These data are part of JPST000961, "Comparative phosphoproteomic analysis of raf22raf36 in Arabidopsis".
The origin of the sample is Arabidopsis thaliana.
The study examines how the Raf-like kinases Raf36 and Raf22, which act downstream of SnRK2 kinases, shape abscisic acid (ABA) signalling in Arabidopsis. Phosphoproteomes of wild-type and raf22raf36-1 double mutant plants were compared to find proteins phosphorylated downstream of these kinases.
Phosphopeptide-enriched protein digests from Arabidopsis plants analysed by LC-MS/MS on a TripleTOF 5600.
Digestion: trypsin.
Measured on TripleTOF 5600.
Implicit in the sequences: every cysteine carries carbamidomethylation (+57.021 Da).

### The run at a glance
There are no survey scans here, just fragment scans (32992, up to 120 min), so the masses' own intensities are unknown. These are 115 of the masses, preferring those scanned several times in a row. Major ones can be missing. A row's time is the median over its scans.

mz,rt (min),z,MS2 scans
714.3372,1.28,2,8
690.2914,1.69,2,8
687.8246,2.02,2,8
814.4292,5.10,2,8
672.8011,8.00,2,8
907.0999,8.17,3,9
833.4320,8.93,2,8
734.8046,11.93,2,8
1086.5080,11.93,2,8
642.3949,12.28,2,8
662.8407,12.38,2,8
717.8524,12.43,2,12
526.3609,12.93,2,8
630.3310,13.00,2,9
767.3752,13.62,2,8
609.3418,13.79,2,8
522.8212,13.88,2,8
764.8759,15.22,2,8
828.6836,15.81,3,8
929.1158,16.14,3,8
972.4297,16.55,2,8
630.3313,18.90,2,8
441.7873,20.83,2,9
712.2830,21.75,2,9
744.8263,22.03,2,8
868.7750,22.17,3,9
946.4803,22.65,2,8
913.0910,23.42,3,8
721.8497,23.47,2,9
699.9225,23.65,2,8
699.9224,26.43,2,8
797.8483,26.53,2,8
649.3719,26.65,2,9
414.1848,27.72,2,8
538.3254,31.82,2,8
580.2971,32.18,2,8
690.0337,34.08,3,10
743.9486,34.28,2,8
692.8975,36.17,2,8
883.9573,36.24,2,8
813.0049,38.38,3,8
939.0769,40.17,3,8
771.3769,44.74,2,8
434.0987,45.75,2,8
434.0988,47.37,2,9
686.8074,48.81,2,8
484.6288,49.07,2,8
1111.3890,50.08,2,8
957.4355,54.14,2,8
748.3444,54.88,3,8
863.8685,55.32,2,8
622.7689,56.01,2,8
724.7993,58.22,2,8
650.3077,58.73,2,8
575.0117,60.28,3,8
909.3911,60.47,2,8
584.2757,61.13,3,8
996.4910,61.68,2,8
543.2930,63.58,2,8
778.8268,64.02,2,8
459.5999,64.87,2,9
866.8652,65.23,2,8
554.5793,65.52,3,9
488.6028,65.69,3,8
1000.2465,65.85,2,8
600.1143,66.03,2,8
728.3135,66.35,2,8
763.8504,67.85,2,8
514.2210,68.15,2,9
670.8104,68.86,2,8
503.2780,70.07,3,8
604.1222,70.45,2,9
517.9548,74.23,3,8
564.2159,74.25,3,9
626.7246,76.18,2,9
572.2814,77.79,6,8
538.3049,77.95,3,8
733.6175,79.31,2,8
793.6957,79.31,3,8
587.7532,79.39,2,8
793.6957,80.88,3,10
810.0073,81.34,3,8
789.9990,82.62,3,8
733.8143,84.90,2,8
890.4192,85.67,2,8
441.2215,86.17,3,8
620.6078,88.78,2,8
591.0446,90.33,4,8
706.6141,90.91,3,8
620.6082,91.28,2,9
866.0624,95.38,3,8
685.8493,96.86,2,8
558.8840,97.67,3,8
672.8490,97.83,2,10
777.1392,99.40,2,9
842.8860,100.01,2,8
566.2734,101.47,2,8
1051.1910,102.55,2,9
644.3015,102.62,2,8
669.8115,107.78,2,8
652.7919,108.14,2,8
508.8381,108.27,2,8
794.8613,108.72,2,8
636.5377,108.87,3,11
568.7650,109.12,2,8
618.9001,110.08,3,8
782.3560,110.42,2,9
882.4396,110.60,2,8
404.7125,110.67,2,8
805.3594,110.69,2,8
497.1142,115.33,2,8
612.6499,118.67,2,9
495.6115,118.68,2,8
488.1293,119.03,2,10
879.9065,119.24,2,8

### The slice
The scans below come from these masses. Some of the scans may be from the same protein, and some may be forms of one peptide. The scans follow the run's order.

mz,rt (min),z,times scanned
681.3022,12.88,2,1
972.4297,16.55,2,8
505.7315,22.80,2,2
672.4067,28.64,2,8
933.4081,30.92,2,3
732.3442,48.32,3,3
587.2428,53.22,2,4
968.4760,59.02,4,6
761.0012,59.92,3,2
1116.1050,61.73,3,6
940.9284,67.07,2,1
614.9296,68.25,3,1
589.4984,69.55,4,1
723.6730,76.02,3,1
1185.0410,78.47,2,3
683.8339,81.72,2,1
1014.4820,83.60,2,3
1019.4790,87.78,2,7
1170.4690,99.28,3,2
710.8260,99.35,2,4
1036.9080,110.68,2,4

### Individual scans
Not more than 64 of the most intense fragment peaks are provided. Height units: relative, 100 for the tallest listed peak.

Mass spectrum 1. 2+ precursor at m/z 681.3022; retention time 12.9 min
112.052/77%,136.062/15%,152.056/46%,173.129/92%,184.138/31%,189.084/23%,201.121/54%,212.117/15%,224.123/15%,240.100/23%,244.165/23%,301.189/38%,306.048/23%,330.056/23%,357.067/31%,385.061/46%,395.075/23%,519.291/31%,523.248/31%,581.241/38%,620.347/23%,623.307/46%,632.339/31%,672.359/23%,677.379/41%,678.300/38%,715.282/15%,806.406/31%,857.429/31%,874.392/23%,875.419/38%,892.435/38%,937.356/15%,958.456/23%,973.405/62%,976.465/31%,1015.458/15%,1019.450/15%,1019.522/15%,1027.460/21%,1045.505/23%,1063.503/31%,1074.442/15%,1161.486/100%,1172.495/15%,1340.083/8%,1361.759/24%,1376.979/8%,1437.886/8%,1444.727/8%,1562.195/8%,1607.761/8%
Assigned peaks: 244.165 = y2 +PK, 301.189 = y3 +G, 519.291 = y5 +FA, 620.347 = y6 +T, 806.406 = y8 +EG, 973.405 = y9 +S(+79.97), 1074.442 = y10 +T, 1161.486 = y11 +S, 581.241 = y11(2+), 201.121 = b2 +TV, 875.419 = y9-H3PO4, 976.465 = y10-H3PO4, 1063.503 = y11-H3PO4, 173.129 = a2
Candidates:
1. TVSTS(+79.97)EGTFAGPK: confident
Source protein: Protein SWOLLEN 1 (SWO1, F4JP43)

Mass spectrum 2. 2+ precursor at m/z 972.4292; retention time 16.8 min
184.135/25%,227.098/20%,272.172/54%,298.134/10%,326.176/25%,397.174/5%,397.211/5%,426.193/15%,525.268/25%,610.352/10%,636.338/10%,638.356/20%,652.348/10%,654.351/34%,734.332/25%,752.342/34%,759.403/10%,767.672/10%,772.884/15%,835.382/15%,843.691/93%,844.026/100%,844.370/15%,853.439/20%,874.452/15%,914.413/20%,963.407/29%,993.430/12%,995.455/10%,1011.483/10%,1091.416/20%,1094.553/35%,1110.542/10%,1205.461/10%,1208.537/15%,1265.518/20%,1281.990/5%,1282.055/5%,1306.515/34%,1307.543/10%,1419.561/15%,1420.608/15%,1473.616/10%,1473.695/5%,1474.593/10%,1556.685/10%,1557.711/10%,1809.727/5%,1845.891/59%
Assigned peaks: 272.172 = y2 +PR, 752.342 = y6, 1091.416 = y9 +SAT(+79.97), 1205.461 = y10 +N, 1306.515 = y11 +T, 326.176 = b3 +VPE, 397.211 = b4 +A, 525.268 = b5 +Q, 638.356 = b6 +I, 853.439 = b8 +TN, 654.351 = y6-H3PO4, 734.332 = y6-H2O, 835.382 = y7-H3PO4, 993.430 = y9-H3PO4, 1208.537 = y11-H3PO4, 1094.553 = b11-H3PO4, 963.407 = precursor-H2O(2+)
Candidates:
1. VPEAQITNSAT(+79.97)PTTT(+79.97)PR: probable
2. VPEAQITNSAT(+79.97)PTT(+79.97)TPR: unlikely
The doubt is over which residue is modified.
Source protein: SAP domain-containing protein (AXX17_At4g45060, A0A178V0X9)

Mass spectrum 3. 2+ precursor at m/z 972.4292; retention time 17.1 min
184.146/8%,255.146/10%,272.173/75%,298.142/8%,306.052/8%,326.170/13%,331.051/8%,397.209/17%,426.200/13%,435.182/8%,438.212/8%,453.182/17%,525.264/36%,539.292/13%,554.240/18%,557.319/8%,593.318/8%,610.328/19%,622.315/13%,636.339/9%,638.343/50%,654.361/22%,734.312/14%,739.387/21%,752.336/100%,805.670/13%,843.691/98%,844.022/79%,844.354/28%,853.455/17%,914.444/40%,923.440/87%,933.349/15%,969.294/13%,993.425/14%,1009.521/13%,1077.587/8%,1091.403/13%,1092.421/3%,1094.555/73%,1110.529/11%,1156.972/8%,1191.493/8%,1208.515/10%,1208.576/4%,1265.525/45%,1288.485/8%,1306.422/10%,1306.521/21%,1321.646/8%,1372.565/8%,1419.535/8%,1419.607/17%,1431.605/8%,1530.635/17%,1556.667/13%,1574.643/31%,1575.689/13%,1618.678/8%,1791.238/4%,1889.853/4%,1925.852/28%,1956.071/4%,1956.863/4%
The same precursor as scan 2 and at about the same time. Recurring here: scan 2's b4, b5, b6, b8, y2, y6, y9 and y11.
Assigned peaks: 272.173 = y2 +PR, 453.182 = y3 +T(+79.97), 554.240 = y4 +T, 752.336 = y6 +PT, 933.349 = y7 +T(+79.97), 1091.403 = y9 +SA, 1306.521 = y11 +TN, 1419.607 = y12 +I, 1618.678 = y14 +AQ, 326.170 = b3 +VPE, 397.209 = b4 +A, 525.264 = b5 +Q, 638.343 = b6 +I, 739.387 = b7 +T, 853.455 = b8 +N, 255.146 = y2-NH3, 435.182 = y3-H2O, 654.361 = y6-H3PO4, 734.312 = y6-H2O, 993.425 = y9-H3PO4, 1208.515 = y11-H3PO4, 1288.485 = y11-H2O, 1530.635 = y13-NH3, 1094.555 = b11-H3PO4, 923.440 = precursor-H3PO4(2+), 298.142 = internal-PEA, 426.200 = internal-PEAQ
Candidates:
1. VPEAQITNSAT(+79.97)PTTT(+79.97)PR: probable
Source protein: SAP domain-containing protein (AXX17_At4g45060, A0A178V0X9)

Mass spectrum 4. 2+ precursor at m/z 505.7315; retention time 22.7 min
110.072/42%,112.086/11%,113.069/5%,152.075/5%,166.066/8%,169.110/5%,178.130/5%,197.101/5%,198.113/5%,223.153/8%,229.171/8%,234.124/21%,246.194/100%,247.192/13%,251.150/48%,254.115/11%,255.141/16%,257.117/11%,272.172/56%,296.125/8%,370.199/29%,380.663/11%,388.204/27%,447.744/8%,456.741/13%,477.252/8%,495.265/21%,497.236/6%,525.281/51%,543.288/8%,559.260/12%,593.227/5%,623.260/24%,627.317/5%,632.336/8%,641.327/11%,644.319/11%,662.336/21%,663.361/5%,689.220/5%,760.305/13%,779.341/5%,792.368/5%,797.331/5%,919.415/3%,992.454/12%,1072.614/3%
Assigned peaks: 272.172 = y2 +PR, 623.260 = y5 +PSS(+79.97), 760.305 = y6 +H, 380.663 = y6(2+), 251.150 = b2 +IH, 388.204 = b3 +H, 255.141 = y2-NH3, 525.281 = y5-H3PO4, 662.336 = y6-H3PO4, 370.199 = b3-H2O, 641.327 = b6-H3PO4, 223.153 = a2, 456.741 = precursor-H3PO4(2+), 110.072 = imm H, 112.086 = imm R-NH3
Candidates:
1. IHHPSS(+79.97)PR: probable
Source protein: Universal stress protein PHOS34 (PHOS34, Q8L4N1)

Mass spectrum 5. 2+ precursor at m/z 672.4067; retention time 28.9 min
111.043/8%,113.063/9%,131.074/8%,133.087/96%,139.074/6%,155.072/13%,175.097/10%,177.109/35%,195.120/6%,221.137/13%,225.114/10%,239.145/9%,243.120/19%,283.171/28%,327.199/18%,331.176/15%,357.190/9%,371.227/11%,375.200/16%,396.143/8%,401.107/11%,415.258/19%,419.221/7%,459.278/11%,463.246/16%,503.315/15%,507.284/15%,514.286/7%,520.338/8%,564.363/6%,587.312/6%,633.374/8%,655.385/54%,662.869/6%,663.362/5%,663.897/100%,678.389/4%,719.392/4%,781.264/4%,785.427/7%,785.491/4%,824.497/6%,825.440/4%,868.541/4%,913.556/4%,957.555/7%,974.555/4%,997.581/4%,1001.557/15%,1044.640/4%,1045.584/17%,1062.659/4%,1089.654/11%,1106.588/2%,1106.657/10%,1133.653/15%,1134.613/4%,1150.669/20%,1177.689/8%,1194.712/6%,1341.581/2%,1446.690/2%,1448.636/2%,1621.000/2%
Assigned peaks: nothing assigned
Candidates: no peptide assigned

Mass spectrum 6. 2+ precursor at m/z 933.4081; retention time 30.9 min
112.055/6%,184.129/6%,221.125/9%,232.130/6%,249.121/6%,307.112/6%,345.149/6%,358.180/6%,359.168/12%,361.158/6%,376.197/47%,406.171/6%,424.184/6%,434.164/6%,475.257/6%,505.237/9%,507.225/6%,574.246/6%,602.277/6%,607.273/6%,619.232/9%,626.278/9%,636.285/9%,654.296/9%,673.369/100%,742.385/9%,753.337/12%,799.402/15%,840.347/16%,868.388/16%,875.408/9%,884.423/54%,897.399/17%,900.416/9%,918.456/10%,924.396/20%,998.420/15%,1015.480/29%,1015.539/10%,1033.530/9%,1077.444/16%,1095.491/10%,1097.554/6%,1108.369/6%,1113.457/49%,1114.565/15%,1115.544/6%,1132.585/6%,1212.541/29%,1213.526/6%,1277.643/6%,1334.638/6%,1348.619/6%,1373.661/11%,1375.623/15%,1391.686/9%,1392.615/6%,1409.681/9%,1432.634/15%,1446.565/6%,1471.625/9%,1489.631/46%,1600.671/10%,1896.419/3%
Assigned peaks: 376.197 = y4, 475.257 = y5 +V, 673.369 = y7 +PT, 840.347 = y8 +S(+79.97), 897.399 = y9 +G, 998.420 = y10 +T, 1113.457 = y11 +D, 1212.541 = y12 +V, 1432.634 = y14 +GY, 1489.631 = y15 +G, 249.121 = b2 +FT, 654.296 = b6, 868.388 = b8 +VD, 358.180 = y4-H2O, 742.385 = y8-H3PO4, 799.402 = y9-H3PO4, 1015.480 = y11-H3PO4, 1114.565 = y12-H3PO4, 1334.638 = y14-H3PO4, 1471.625 = y15-H2O, 1600.671 = y16-NH3, 359.168 = b3-H2O, 636.285 = b6-H2O, 1095.491 = b11-H3PO4, 221.125 = a2, 884.423 = precursor-H3PO4(2+), 924.396 = precursor-H2O(2+), 406.171 = internal-QGGY
Candidates:
1. FTQGGYVDTGS(+79.97)PTVGSGR: probable
Source protein: hypothetical protein (At2g45200, A0A178VWX1)

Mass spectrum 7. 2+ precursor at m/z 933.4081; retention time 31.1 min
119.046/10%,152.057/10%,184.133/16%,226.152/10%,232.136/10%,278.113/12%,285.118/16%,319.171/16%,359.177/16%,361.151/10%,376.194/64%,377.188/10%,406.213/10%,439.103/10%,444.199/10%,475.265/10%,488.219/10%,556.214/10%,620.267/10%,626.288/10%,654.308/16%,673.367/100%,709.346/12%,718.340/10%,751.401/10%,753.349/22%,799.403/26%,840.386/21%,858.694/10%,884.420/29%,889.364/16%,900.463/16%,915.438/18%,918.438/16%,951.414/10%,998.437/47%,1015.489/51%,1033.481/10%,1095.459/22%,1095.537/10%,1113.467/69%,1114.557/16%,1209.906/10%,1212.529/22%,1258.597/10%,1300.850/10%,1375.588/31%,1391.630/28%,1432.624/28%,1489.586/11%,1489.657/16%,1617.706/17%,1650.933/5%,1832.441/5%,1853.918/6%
Same precursor as scan 6 and at about the same time. Recurring here: scan 6's y4, y5, y7, y10, y11, y12, y14 and y15.
Assigned peaks: 232.136 = y2 +GR, 319.171 = y3 +S, 376.194 = y4 +G, 475.265 = y5 +V, 673.367 = y7 +PT, 998.437 = y10 +TGS(+79.97), 1113.467 = y11 +D, 1212.529 = y12 +V, 1375.588 = y13 +Y, 1432.624 = y14 +G, 1489.657 = y15 +G, 1617.706 = y16 +Q, 377.188 = b3 +FTQ, 753.349 = b7, 799.403 = y9-H3PO4, 900.463 = y10-H3PO4, 1015.489 = y11-H3PO4, 1114.557 = y12-H3PO4, 1391.630 = y15-H3PO4, 359.177 = b3-H2O, 951.414 = b9-H2O, 1095.459 = b11-H3PO4, 884.420 = precursor-H3PO4(2+), 278.113 = internal-GGY
Candidates:
1. FTQGGYVDTGS(+79.97)PTVGSGR: confident
Source protein: hypothetical protein (At2g45200, A0A178VWX1)

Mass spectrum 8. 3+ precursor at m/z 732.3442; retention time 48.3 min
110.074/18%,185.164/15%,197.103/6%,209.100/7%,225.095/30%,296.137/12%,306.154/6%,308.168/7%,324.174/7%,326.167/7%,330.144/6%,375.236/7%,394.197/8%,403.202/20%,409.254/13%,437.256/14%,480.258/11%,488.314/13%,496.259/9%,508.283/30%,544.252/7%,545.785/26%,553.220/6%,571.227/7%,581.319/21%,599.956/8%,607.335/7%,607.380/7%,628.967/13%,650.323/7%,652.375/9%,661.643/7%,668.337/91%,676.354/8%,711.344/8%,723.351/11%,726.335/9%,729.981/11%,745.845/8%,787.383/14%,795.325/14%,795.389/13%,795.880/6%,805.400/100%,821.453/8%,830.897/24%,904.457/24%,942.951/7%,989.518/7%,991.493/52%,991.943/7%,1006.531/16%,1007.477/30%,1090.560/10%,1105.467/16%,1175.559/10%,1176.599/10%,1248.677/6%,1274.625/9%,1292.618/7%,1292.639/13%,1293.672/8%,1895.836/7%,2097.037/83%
Assigned peaks: 480.258 = y4, 668.337 = y6 +ST, 805.400 = y7 +H, 403.202 = y7(2+), 904.457 = y8 +V, 991.493 = y9 +S, 496.259 = y9(2+), 1090.560 = y10 +V, 545.785 = y10(2+), 1292.618 = y12 +SD, 711.344 = y13(2+) +E, 1895.836 = y17, 991.943 = y18(2+) +S, 437.256 = b4, 508.283 = b5 +A, 1105.467 = b10, 650.323 = y6-H2O, 787.383 = y7-H2O, 394.197 = y7-H2O(2+), 1274.625 = y12-H2O, 745.845 = y14-H3PO4(2+), 795.389 = y15-H3PO4(2+), 830.897 = y16-H3PO4(2+), 942.951 = y18-H3PO4(2+), 1007.477 = b10-H3PO4, 1292.639 = b13-H3PO4, 185.164 = a2, 409.254 = a4, 726.335 = precursor-H2O(3+), 296.137 = internal-SHA, 110.074 = imm H
Candidates:
1. VLSHAVS(+79.97)ESDVSVHSTFASR: probable
Source protein: Glutamate decarboxylase 1 (GAD1, Q42521)

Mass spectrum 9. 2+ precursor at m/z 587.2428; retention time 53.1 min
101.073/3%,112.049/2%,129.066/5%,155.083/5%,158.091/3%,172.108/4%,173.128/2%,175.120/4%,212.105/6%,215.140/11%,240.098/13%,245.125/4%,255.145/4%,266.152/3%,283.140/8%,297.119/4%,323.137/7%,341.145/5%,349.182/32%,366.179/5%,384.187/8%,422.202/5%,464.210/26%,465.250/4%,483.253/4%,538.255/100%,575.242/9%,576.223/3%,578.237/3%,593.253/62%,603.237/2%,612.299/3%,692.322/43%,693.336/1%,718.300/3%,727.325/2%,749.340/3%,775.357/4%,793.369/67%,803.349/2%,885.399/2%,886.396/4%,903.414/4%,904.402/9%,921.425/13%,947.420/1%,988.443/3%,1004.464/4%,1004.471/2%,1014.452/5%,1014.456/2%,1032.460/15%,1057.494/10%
Assigned peaks: 175.120 = y1 +R, 349.182 = y3 +SS, 464.210 = y4 +D, 593.253 = y5 +E, 692.322 = y6 +V, 793.369 = y7 +T, 921.425 = y8 +Q, 158.091 = y1-NH3, 245.125 = y2-NH3, 575.242 = y5-H2O, 576.223 = y5-NH3, 775.357 = y7-H2O, 903.414 = y8-H2O, 904.402 = y8-NH3, 1004.464 = y9-H3PO4, 155.083 = b2-H3PO4, 283.140 = b3-H3PO4, 384.187 = b4-H3PO4, 483.253 = b5-H3PO4, 612.299 = b6-H3PO4, 727.325 = b7-H3PO4, 538.255 = precursor-H3PO4(2+), 578.237 = precursor-H2O(2+)
Candidates:
1. AT(+79.97)QTVEDSSR: confident
Source protein: Photosystem II reaction center protein H (psbH, P56780)

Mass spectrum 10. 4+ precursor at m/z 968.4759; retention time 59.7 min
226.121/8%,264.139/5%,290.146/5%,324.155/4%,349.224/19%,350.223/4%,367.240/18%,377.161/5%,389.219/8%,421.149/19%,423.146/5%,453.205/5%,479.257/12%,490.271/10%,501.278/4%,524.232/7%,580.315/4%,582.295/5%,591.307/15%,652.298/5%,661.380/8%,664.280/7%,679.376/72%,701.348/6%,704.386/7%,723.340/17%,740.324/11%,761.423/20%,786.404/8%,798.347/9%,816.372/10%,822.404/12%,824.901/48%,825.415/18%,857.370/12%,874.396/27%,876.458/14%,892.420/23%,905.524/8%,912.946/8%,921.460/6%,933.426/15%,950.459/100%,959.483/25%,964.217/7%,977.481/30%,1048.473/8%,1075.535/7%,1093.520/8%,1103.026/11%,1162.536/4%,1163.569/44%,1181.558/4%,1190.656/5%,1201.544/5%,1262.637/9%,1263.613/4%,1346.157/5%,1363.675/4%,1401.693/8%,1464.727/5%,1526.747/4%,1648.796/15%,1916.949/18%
Assigned peaks: nothing assigned
Candidates: none found

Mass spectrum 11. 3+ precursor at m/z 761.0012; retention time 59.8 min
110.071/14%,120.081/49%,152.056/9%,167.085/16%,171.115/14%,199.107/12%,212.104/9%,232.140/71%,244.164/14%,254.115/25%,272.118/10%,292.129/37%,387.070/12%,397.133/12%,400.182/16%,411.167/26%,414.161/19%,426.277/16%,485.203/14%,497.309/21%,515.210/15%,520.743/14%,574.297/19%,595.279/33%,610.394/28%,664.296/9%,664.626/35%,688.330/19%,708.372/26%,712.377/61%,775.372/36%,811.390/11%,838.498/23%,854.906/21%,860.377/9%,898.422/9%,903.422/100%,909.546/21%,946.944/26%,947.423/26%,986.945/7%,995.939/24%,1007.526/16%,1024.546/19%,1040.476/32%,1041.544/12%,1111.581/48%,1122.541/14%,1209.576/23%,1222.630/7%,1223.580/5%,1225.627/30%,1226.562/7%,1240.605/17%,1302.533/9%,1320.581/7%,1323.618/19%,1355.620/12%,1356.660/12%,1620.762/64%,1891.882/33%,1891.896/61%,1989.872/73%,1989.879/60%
Assigned peaks: 232.140 = y2 +GR, 574.297 = y6, 688.330 = y7 +N, 775.372 = y8 +S, 903.422 = y10 +GA, 1040.476 = y11 +H, 520.743 = y11(2+), 1240.605 = y13 +SL, 1355.620 = y14 +D, 1989.872 = y20, 292.129 = b3 +SGF, 1223.580 = y13-NH3, 1620.762 = y17-H2O, 811.390 = y17-NH3(2+), 1891.882 = y20-H3PO4, 110.071 = imm H, 120.081 = imm F
Candidates:
1. SGFPSS(+79.97)PSVDSLHGASNGVADGR: possible
2. SGFPSSPS(+79.97)VDSLHGASNGVADGR: unlikely
3. SGFPS(+79.97)SPSVDSLHGASNGVADGR: unlikely
The doubt is over which residue is modified.
Source protein: Vacuolar protein-sorting-associated protein 33 homolog (VPS33, Q94KJ7)

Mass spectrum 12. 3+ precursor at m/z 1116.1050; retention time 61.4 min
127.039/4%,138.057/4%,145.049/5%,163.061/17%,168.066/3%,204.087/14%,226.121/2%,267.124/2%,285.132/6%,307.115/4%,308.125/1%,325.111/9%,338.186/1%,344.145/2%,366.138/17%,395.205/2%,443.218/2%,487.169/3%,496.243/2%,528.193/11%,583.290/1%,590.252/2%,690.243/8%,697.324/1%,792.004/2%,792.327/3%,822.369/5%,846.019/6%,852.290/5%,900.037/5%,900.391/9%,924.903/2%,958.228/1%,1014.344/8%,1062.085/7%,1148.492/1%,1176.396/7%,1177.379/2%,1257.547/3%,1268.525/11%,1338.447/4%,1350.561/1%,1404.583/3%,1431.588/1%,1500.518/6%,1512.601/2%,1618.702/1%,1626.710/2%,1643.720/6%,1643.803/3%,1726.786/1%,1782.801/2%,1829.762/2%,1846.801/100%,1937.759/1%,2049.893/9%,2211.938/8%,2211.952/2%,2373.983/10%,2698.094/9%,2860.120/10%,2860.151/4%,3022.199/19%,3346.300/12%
Assigned peaks: 338.186 = y2 +YR, 395.205 = y3 +G, 496.243 = y4 +T, 583.290 = y5 +S, 697.324 = y6 +N, 344.145 = b3 +DID, 443.218 = b4 +V, 590.252 = b5 +M(+15.99), 1148.492 = b10, 138.057 = ox HexNAc fragment, 168.066 = ox HexNAc-2H2O, 204.087 = ox HexNAc, 366.138 = ox HexHexNAc, 528.193 = ox Hex2HexNAc, 792.004 = Y4(3+), 822.369 = Y0(2+), 846.019 = Y5(3+), 1268.525 = Y5(2+), 1643.720 = Y0, 1846.801 = Y1, 2049.893 = Y2, 2211.938 = Y3, 2373.983 = Y4
Candidates:
1. DIDVM(+15.99)DELN(+1702.58)STGYR: probable
Source protein: Myrosinase 1 (TGG1, P37702)

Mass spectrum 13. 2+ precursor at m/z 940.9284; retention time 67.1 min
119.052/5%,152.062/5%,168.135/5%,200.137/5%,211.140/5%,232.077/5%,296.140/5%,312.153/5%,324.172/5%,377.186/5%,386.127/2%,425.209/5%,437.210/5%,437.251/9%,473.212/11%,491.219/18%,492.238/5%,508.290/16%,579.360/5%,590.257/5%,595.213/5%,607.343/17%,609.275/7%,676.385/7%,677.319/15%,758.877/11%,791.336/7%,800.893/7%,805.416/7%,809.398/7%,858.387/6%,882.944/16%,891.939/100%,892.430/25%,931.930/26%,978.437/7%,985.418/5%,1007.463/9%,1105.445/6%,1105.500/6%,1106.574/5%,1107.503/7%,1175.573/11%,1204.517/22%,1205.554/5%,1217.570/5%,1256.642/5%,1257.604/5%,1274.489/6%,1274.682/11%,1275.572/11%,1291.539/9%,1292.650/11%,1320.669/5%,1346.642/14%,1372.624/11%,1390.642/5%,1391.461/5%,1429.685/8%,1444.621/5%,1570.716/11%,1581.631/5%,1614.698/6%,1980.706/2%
Against scan 8, this peptide measures about 314.17 Da lighter. Shared peaks include that scan's b4, b5 and b10. Moved by the same mass: scan 8's y7 to 491.219 (y4 here), y9 to 677.319 (y6 here), y12 to 978.437 (y9 here).
Assigned peaks: 491.219 = y4, 677.319 = y6 +SV, 978.437 = y9 +SDV, 1107.503 = y10 +E, 1274.489 = y11 +S(+79.97), 1444.621 = y13 +AV, 1581.631 = y14 +H, 791.336 = y14(2+), 437.251 = b4, 508.290 = b5 +A, 607.343 = b6 +V, 1105.445 = b10, 1204.517 = b11 +V, 1291.539 = b12 +S, 1390.642 = b13 +V, 1614.698 = b15 +HS, 858.387 = b16(2+) +T, 473.212 = y4-H2O, 437.210 = y8-H2O(2+), 1275.572 = y12-H3PO4, 1346.642 = y13-H3PO4, 1570.716 = y15-H3PO4, 676.385 = b7-H3PO4, 805.416 = b8-H3PO4, 1007.463 = b10-H3PO4, 1292.650 = b13-H3PO4, 1372.624 = b13-H2O, 1429.685 = b14-H3PO4, 758.877 = b15-H3PO4(2+), 809.398 = b16-H3PO4(2+), 579.360 = a6, 891.939 = precursor-H3PO4(2+), 931.930 = precursor-H2O(2+), 425.209 = internal-VHST
Candidates:
1. VLSHAVS(+79.97)ESDVSVHSTF: probable
Source protein: Glutamate decarboxylase 1 (GAD1, Q42521)

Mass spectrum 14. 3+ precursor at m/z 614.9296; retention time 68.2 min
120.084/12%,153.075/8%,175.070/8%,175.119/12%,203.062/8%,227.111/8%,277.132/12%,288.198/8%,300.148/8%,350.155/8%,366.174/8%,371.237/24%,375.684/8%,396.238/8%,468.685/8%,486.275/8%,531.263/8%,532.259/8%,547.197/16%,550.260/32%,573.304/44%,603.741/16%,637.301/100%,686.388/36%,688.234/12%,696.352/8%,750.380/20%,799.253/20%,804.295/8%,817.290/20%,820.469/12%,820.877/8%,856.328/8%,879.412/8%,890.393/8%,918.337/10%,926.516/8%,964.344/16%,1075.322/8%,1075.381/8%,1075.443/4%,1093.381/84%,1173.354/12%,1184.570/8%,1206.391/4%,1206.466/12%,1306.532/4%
Assigned peaks: 175.119 = y1 +R, 288.198 = y2 +L, 550.260 = y4 +DM(+15.99), 637.301 = y5 +S, 750.380 = y6 +I, 879.412 = y7 +E, 688.234 = b6, 817.290 = b7 +E, 964.344 = b8 +F, 1093.381 = b9 +E, 547.197 = b9(2+), 1206.466 = b10 +I, 603.741 = b10(2+), 371.237 = y3-CH4SO, 532.259 = y4-H2O, 799.253 = b7-H2O, 1075.381 = b9-H2O, 175.070 = a2
Candidates:
1. DSSCHTEFEISDM(+15.99)LR: probable
Source protein: Glutamate decarboxylase 1 (GAD1, Q42521)

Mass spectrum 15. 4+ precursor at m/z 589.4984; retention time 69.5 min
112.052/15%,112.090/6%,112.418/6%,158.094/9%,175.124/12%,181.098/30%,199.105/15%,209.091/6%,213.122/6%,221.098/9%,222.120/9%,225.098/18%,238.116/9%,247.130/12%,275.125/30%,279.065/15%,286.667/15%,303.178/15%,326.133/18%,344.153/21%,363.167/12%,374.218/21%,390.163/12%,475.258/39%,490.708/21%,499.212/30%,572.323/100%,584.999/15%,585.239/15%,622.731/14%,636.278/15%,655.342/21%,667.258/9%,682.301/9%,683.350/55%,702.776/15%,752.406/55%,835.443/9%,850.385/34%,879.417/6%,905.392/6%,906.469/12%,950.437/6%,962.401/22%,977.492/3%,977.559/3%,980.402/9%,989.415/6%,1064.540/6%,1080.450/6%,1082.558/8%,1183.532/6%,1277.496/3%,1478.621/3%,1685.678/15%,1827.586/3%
Assigned peaks: 303.178 = y3 +GAR, 374.218 = y4 +A, 475.258 = y5 +T, 572.323 = y6 +P, 850.385 = y8 +PT(+79.97), 225.098 = b2 +HS, 499.212 = b4 +HH, 636.278 = b5 +H, 667.258 = b12(2+), 702.776 = b13(2+) +A, 158.094 = y1-NH3, 655.342 = y7-H3PO4, 752.406 = y8-H3PO4, 1082.558 = y12-H3PO4, 344.153 = b3-H2O, 980.402 = b9-H3PO4, 490.708 = b9-H3PO4(2+), 622.731 = b11-H2O(2+), 1685.678 = b16-H3PO4, 584.999 = precursor-H2O(4+), 585.239 = precursor-NH3(4+), 247.130 = internal-HH-CO, 275.125 = internal-HH
Candidates:
1. HSHHHSSST(+79.97)PSAATPT(+79.97)PTAGAR: possible
2. HSHHHSSS(+79.97)TPSAATPT(+79.97)PTAGAR: unlikely
3. HSHHHSS(+79.97)STPSAATPT(+79.97)PTAGAR: unlikely
4. HSHHHS(+79.97)SSTPSAATPT(+79.97)PTAGAR: unlikely
The doubt is over which residue is modified.
Source protein: Universal stress protein PHOS34 (PHOS34, Q8L4N1)

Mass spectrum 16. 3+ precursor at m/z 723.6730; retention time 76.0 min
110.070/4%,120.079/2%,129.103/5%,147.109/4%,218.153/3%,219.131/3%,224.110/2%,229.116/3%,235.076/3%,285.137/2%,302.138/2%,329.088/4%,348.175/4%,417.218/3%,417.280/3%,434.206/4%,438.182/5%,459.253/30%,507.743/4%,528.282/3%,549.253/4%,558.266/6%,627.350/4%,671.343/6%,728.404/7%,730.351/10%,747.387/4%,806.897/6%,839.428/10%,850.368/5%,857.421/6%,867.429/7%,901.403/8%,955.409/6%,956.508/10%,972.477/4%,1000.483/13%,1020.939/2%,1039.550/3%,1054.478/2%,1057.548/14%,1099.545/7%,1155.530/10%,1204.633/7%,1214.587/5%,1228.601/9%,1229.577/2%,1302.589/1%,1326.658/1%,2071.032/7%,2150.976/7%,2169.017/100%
Assigned peaks: 218.153 = y2 +AK, 459.253 = y5 +PGS, 955.409 = y9, 1054.478 = y10 +V, 1155.530 = y11 +T, 1302.589 = y12 +F, 1020.939 = y18(2+), 730.351 = b6, 434.206 = b7(2+) +H, 507.743 = b8(2+) +F, 558.266 = b9(2+) +T, 1214.587 = b10 +V, 129.103 = y1-H2O, 528.282 = y6-H3PO4, 627.350 = y7-H3PO4, 857.421 = y9-H3PO4, 956.508 = y10-H3PO4, 1057.548 = y11-H3PO4, 1204.633 = y12-H3PO4, 671.343 = y13-H3PO4(2+), 850.368 = b7-NH3, 549.253 = b9-H2O(2+), 806.897 = b14-H3PO4(2+), 229.116 = internal-VE, 110.070 = imm H, 120.079 = imm F
Candidates:
1. KSDVWNHFTVETVS(+79.97)PGSAK: confident
Source protein: F18B13.11 protein (F19K16.1, Q9S7T4)

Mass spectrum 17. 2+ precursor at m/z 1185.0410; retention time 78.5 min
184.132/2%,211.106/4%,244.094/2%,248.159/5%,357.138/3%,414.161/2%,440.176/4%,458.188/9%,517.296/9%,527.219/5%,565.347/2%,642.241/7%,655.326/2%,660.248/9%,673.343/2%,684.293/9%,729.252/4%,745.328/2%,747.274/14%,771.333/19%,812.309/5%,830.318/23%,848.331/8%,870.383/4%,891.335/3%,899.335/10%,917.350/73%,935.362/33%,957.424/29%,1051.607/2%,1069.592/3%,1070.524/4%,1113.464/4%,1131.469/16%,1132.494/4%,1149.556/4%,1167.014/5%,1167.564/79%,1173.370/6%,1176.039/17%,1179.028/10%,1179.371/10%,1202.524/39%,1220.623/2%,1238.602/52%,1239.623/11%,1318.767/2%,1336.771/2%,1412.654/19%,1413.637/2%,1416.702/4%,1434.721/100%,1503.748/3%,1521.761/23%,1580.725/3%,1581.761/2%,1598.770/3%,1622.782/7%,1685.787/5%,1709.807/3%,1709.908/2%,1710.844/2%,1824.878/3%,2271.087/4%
Assigned peaks: 248.159 = y2 +TK, 517.296 = y5 +PTA, 684.293 = y6 +S(+79.97), 771.333 = y7 +S, 870.383 = y8 +V, 957.424 = y9 +S, 1070.524 = y10 +L, 1167.564 = y11 +P, 1238.602 = y12 +A, 1434.721 = y14 +PV, 1521.761 = y15 +S, 1622.782 = y16 +T, 1709.807 = y17 +S, 1824.878 = y18 +D, 357.138 = b3 +(+42.01)-ADQ, 458.188 = b4 +T, 660.248 = b6 +SD, 747.274 = b7 +S, 848.331 = b8 +T, 935.362 = b9 +S, 1131.469 = b11 +PV, 1202.524 = b12 +A, 1412.654 = b14 +PL, 1598.770 = b16 +SV, 1685.787 = b17 +S, 673.343 = y7-H3PO4, 1069.592 = y11-H3PO4, 1149.556 = y11-H2O, 1336.771 = y14-H3PO4, 1416.702 = y14-H2O, 1503.748 = y15-H2O, 440.176 = b4-H2O, 527.219 = b5-H2O, 642.241 = b6-H2O, 830.318 = b8-H2O, 917.350 = b9-H2O, 1113.464 = b11-H2O, 1580.725 = b16-H2O, 1176.039 = precursor-H2O(2+), 244.094 = internal-DQ
Candidates:
1. (+42.01)-ADQTSDSTSPVAPLSVSS(+79.97)PTATK: confident
Source protein: Uveal autoantigen with coiled-coil/ankyrin (DL3935W, A0A1P8B3W0)

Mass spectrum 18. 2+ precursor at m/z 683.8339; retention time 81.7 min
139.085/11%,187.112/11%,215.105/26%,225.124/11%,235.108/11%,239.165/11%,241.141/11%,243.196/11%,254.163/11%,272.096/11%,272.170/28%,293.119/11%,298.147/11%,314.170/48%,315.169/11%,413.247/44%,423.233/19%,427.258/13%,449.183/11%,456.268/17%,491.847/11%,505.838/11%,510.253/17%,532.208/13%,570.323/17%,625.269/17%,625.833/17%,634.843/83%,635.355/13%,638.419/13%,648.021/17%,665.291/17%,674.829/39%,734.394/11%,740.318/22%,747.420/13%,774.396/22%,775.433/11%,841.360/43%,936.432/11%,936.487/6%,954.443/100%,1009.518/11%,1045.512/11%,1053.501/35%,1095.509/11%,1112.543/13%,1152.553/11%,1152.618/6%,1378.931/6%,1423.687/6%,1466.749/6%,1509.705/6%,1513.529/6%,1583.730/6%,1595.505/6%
Assigned peaks: 510.253 = y4, 740.318 = y6 +DD, 841.360 = y7 +T, 954.443 = y8 +L, 1053.501 = y9 +V, 215.105 = b2 +DV, 314.170 = b3 +V, 413.247 = b4 +V, 936.432 = y8-H2O, 674.829 = precursor-H2O(2+)
Candidates:
1. DVVVLTDDSFEK: probable
Source protein: Protein disulfide-isomerase like 2-1 (PDIL2-1, O22263)

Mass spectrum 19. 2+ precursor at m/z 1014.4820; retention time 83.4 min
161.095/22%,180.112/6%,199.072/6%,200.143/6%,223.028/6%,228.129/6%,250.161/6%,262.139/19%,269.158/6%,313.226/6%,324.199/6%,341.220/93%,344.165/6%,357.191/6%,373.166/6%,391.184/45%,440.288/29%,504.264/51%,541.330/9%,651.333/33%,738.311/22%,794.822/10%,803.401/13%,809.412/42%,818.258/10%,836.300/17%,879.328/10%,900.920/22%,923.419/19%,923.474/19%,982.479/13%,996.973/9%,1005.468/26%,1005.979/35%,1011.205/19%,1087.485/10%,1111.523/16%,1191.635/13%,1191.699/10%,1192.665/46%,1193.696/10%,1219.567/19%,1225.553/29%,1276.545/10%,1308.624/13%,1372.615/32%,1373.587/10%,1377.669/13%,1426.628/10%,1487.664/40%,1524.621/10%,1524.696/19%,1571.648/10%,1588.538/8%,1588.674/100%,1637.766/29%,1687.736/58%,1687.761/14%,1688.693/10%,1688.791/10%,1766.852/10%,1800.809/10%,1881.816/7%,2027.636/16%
Assigned peaks: 262.139 = y2 +DK, 391.184 = y3 +E, 504.264 = y4 +I, 651.333 = y5 +F, 809.412 = y7 +GT, 1111.523 = y10 +STN, 1225.553 = y11 +N, 1372.615 = y12 +M(+15.99), 1588.674 = y14 +TD, 1687.736 = y15 +V, 1800.809 = y16 +L, 900.920 = y16(2+), 341.220 = b3 +NLL, 440.288 = b4 +V, 541.330 = b5 +T, 803.401 = b7 +DM(+15.99), 1219.567 = b11, 1524.696 = b14 +GTF, 1637.766 = b15 +I, 1766.852 = b16 +E, 1881.816 = b17 +D, 373.166 = y3-H2O, 1571.648 = y14-NH3, 200.143 = a2, 313.226 = a3, 982.479 = precursor-CH4SO(2+), 1005.468 = precursor-H2O(2+), 1005.979 = precursor-NH3(2+)
Candidates:
1. NLLVTDM(+15.99)NSTNGTFIEDK: confident
Source protein: hypothetical protein (AT9943_LOCUS7317, A0A7G2EBX1)

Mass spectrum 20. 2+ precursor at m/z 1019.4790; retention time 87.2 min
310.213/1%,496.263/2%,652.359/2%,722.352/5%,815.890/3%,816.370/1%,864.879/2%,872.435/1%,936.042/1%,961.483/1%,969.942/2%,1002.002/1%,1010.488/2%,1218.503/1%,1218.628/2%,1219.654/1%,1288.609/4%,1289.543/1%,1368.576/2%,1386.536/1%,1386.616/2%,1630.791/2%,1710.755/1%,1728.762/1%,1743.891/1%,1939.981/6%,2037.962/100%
Assigned peaks: 722.352 = y6, 1218.503 = y10, 1289.543 = y11 +A, 1386.616 = y12 +P, 1728.762 = y16, 864.879 = y16(2+), 969.942 = y18(2+) +PL, 310.213 = b3 +VPL, 652.359 = b7, 1288.609 = y12-H3PO4, 1368.576 = y12-H2O, 1630.791 = y16-H3PO4, 1710.755 = y16-H2O, 815.890 = y16-H3PO4(2+), 872.435 = y17-H3PO4(2+), 1218.628 = b13-H3PO4, 1010.488 = precursor-H2O(2+), 2037.962 = precursor
Candidates:
1. VPLPSSAPASELS(+79.97)PEAYSR: likely
2. VPLPSSAPAS(+79.97)ELSPEAYSR: unlikely
The doubt is over which residue is modified.
Source protein: DEAD-box ATP-dependent RNA helicase 14 (RH14, Q8H136)

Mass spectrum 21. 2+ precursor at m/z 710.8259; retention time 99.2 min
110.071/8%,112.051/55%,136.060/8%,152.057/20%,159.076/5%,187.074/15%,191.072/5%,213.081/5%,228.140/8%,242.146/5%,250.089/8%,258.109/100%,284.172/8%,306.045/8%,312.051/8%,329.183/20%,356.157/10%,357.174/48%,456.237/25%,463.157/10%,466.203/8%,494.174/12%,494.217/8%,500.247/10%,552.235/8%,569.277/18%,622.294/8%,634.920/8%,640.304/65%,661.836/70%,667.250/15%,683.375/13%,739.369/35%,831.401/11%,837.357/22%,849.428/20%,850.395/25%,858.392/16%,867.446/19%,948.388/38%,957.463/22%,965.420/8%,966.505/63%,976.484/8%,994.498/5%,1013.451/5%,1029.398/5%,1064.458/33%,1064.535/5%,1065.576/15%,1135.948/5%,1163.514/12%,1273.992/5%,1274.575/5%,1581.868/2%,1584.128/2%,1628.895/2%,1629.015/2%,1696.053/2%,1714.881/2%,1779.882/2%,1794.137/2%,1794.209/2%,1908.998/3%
Assigned peaks: 284.172 = y2 +HK, 500.247 = y4 +SE, 667.250 = y5 +S(+79.97), 837.357 = y7 +VA, 965.420 = y8 +Q, 1064.458 = y9 +V, 187.074 = b2 +DA, 258.109 = b3 +A, 357.174 = b4 +V, 456.237 = b5 +V, 683.375 = b7 +QV, 569.277 = y5-H3PO4, 640.304 = y6-H3PO4, 739.369 = y7-H3PO4, 867.446 = y8-H3PO4, 948.388 = y8-NH3, 966.505 = y9-H3PO4, 1065.576 = y10-H3PO4, 159.076 = a2, 329.183 = a4, 661.836 = precursor-H3PO4(2+), 110.071 = imm H
Candidates:
1. DAAVVQVAS(+79.97)SEHK: probable
Source protein: SAP domain-containing protein (AXX17_At4g45060, A0A178V0X9)

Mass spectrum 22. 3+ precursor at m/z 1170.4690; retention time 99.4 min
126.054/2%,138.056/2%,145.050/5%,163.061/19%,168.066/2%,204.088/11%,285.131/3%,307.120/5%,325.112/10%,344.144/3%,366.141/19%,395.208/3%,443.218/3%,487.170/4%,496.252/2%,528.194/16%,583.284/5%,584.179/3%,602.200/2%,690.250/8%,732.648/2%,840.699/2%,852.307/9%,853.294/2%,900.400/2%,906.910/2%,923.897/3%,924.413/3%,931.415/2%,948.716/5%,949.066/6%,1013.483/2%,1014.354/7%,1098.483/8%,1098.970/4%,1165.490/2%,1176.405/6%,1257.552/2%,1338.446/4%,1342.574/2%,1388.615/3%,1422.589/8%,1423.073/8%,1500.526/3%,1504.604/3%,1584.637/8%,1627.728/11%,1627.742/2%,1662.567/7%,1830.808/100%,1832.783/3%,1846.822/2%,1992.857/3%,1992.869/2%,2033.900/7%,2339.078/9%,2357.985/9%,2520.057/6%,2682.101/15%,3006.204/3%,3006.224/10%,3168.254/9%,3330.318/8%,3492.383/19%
Assigned peaks: 395.208 = y3 +GYR, 496.252 = y4 +T, 583.284 = y5 +S, 344.144 = b3 +DID, 443.218 = b4 +V, 931.415 = b8, 138.056 = ox HexNAc fragment, 168.066 = ox HexNAc-2H2O, 204.088 = ox HexNAc, 366.141 = ox HexHexNAc, 528.194 = ox Hex2HexNAc, 732.648 = Y3(3+), 840.699 = Y5(3+), 1098.483 = Y3(2+), 1627.728 = Y0, 1830.808 = Y1, 2033.900 = Y2, 2357.985 = Y4, 2520.057 = Y5
Candidates:
1. DIDVMDELNSTGYR carrying about 1882 Da of N-glycan of unsettled composition: probable
Source protein: Myrosinase 1 (TGG1, P37702)

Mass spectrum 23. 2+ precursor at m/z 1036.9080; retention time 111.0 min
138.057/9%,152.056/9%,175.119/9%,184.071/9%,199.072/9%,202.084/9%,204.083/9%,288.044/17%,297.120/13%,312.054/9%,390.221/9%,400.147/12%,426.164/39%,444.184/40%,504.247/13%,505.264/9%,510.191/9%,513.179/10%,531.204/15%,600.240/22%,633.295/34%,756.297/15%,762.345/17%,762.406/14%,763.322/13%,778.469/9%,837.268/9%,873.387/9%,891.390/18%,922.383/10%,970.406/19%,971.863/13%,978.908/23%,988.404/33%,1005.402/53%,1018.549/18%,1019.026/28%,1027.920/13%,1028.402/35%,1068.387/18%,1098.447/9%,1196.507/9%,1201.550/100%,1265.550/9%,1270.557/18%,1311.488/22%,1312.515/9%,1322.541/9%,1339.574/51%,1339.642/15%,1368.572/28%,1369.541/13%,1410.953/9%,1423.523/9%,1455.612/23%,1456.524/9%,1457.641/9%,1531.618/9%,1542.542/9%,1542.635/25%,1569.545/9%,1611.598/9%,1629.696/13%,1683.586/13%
Assigned peaks: 175.119 = y1 +R, 504.247 = y4 +NSQ, 633.295 = y5 +E, 762.345 = y6 +E, 891.390 = y7 +E, 1201.550 = y10 +PVN, 1542.635 = y13 +SSS(+79.97), 531.204 = b5, 1068.387 = b10, 1311.488 = b12 +NE, 1569.545 = b14 +EE, 1683.586 = b15 +N, 988.404 = y8-NH3, 1270.557 = y11-H3PO4, 1611.598 = y14-H2O, 971.863 = y17-NH3(2+), 297.120 = b3-H2O, 426.164 = b4-H2O, 970.406 = b10-H3PO4, 1027.920 = precursor-H2O(2+), 1028.402 = precursor-NH3(2+), 184.071 = internal-NS-H2O, 202.084 = internal-NS
Candidates:
1. (+42.01)-ANSESSSS(+79.97)PVNEEENSQR: probable
Source protein: Abscisic acid receptor PYL1 (PYL1, Q8VZS8)

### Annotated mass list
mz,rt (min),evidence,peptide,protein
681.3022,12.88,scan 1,TVSTS(+79.97)EGTFAGPK,SWO1
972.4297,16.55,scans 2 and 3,VPEAQITNSAT(+79.97)PTTT(+79.97)PR,SAP domain-containing protein (A0A178V0X9)
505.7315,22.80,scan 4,IHHPSS(+79.97)PR,PHOS34
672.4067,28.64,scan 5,not assigned,-
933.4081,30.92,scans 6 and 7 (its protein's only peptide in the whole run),FTQGGYVDTGS(+79.97)PTVGSGR,hypothetical protein (A0A178VWX1) (rests on one peptide)
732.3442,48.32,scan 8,VLSHAVS(+79.97)ESDVSVHSTFASR,GAD1
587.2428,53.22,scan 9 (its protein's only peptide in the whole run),AT(+79.97)QTVEDSSR,psbH (rests on one peptide)
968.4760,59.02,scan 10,not assigned,-
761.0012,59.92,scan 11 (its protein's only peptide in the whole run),SGFPSS(+79.97)PSVDSLHGASNGVADGR (site uncertain),VPS33 (rests on one peptide)
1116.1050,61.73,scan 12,DIDVM(+15.99)DELN(+1702.58)STGYR,TGG1
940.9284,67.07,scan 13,VLSHAVS(+79.97)ESDVSVHSTF,GAD1
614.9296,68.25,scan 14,DSSCHTEFEISDM(+15.99)LR,GAD1
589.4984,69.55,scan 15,HSHHHSSST(+79.97)PSAATPT(+79.97)PTAGAR (site uncertain),PHOS34
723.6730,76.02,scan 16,KSDVWNHFTVETVS(+79.97)PGSAK,F19K16.1
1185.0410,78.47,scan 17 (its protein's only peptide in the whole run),(+42.01)-ADQTSDSTSPVAPLSVSS(+79.97)PTATK,Uveal autoantigen with coiled-coil/ankyrin (A0A1P8B3W0) (rests on one peptide)
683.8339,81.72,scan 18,DVVVLTDDSFEK,PDIL2-1
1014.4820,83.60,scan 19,NLLVTDM(+15.99)NSTNGTFIEDK,hypothetical protein (A0A7G2EBX1)
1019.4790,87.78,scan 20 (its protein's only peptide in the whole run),VPLPSSAPASELS(+79.97)PEAYSR (site uncertain),RH14 (rests on one peptide)
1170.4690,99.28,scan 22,DIDVMDELNSTGYR plus an N-glycan near 1882 Da; its composition is open,TGG1
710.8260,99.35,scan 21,DAAVVQVAS(+79.97)SEHK,SAP domain-containing protein (A0A178V0X9)
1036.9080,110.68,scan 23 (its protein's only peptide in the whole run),(+42.01)-ANSESSSS(+79.97)PVNEEENSQR,PYL1 (rests on one peptide)

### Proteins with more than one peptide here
- Scans 2, 3 and 21: 2 peptides of SAP domain-containing protein (AXX17_At4g45060, A0A178V0X9). These scans cover residues 169-181 and 407-423 of its 635 residues.
- Scans 4 and 15: 2 peptides of Universal stress protein PHOS34 (PHOS34, Q8L4N1). These scans cover residues 15-44 of its 260 residues.
- Scans 8, 13 and 14: 3 peptides of Glutamate decarboxylase 1 (GAD1, Q42521). These scans cover residues 2-21 and 382-396 of its 502 residues.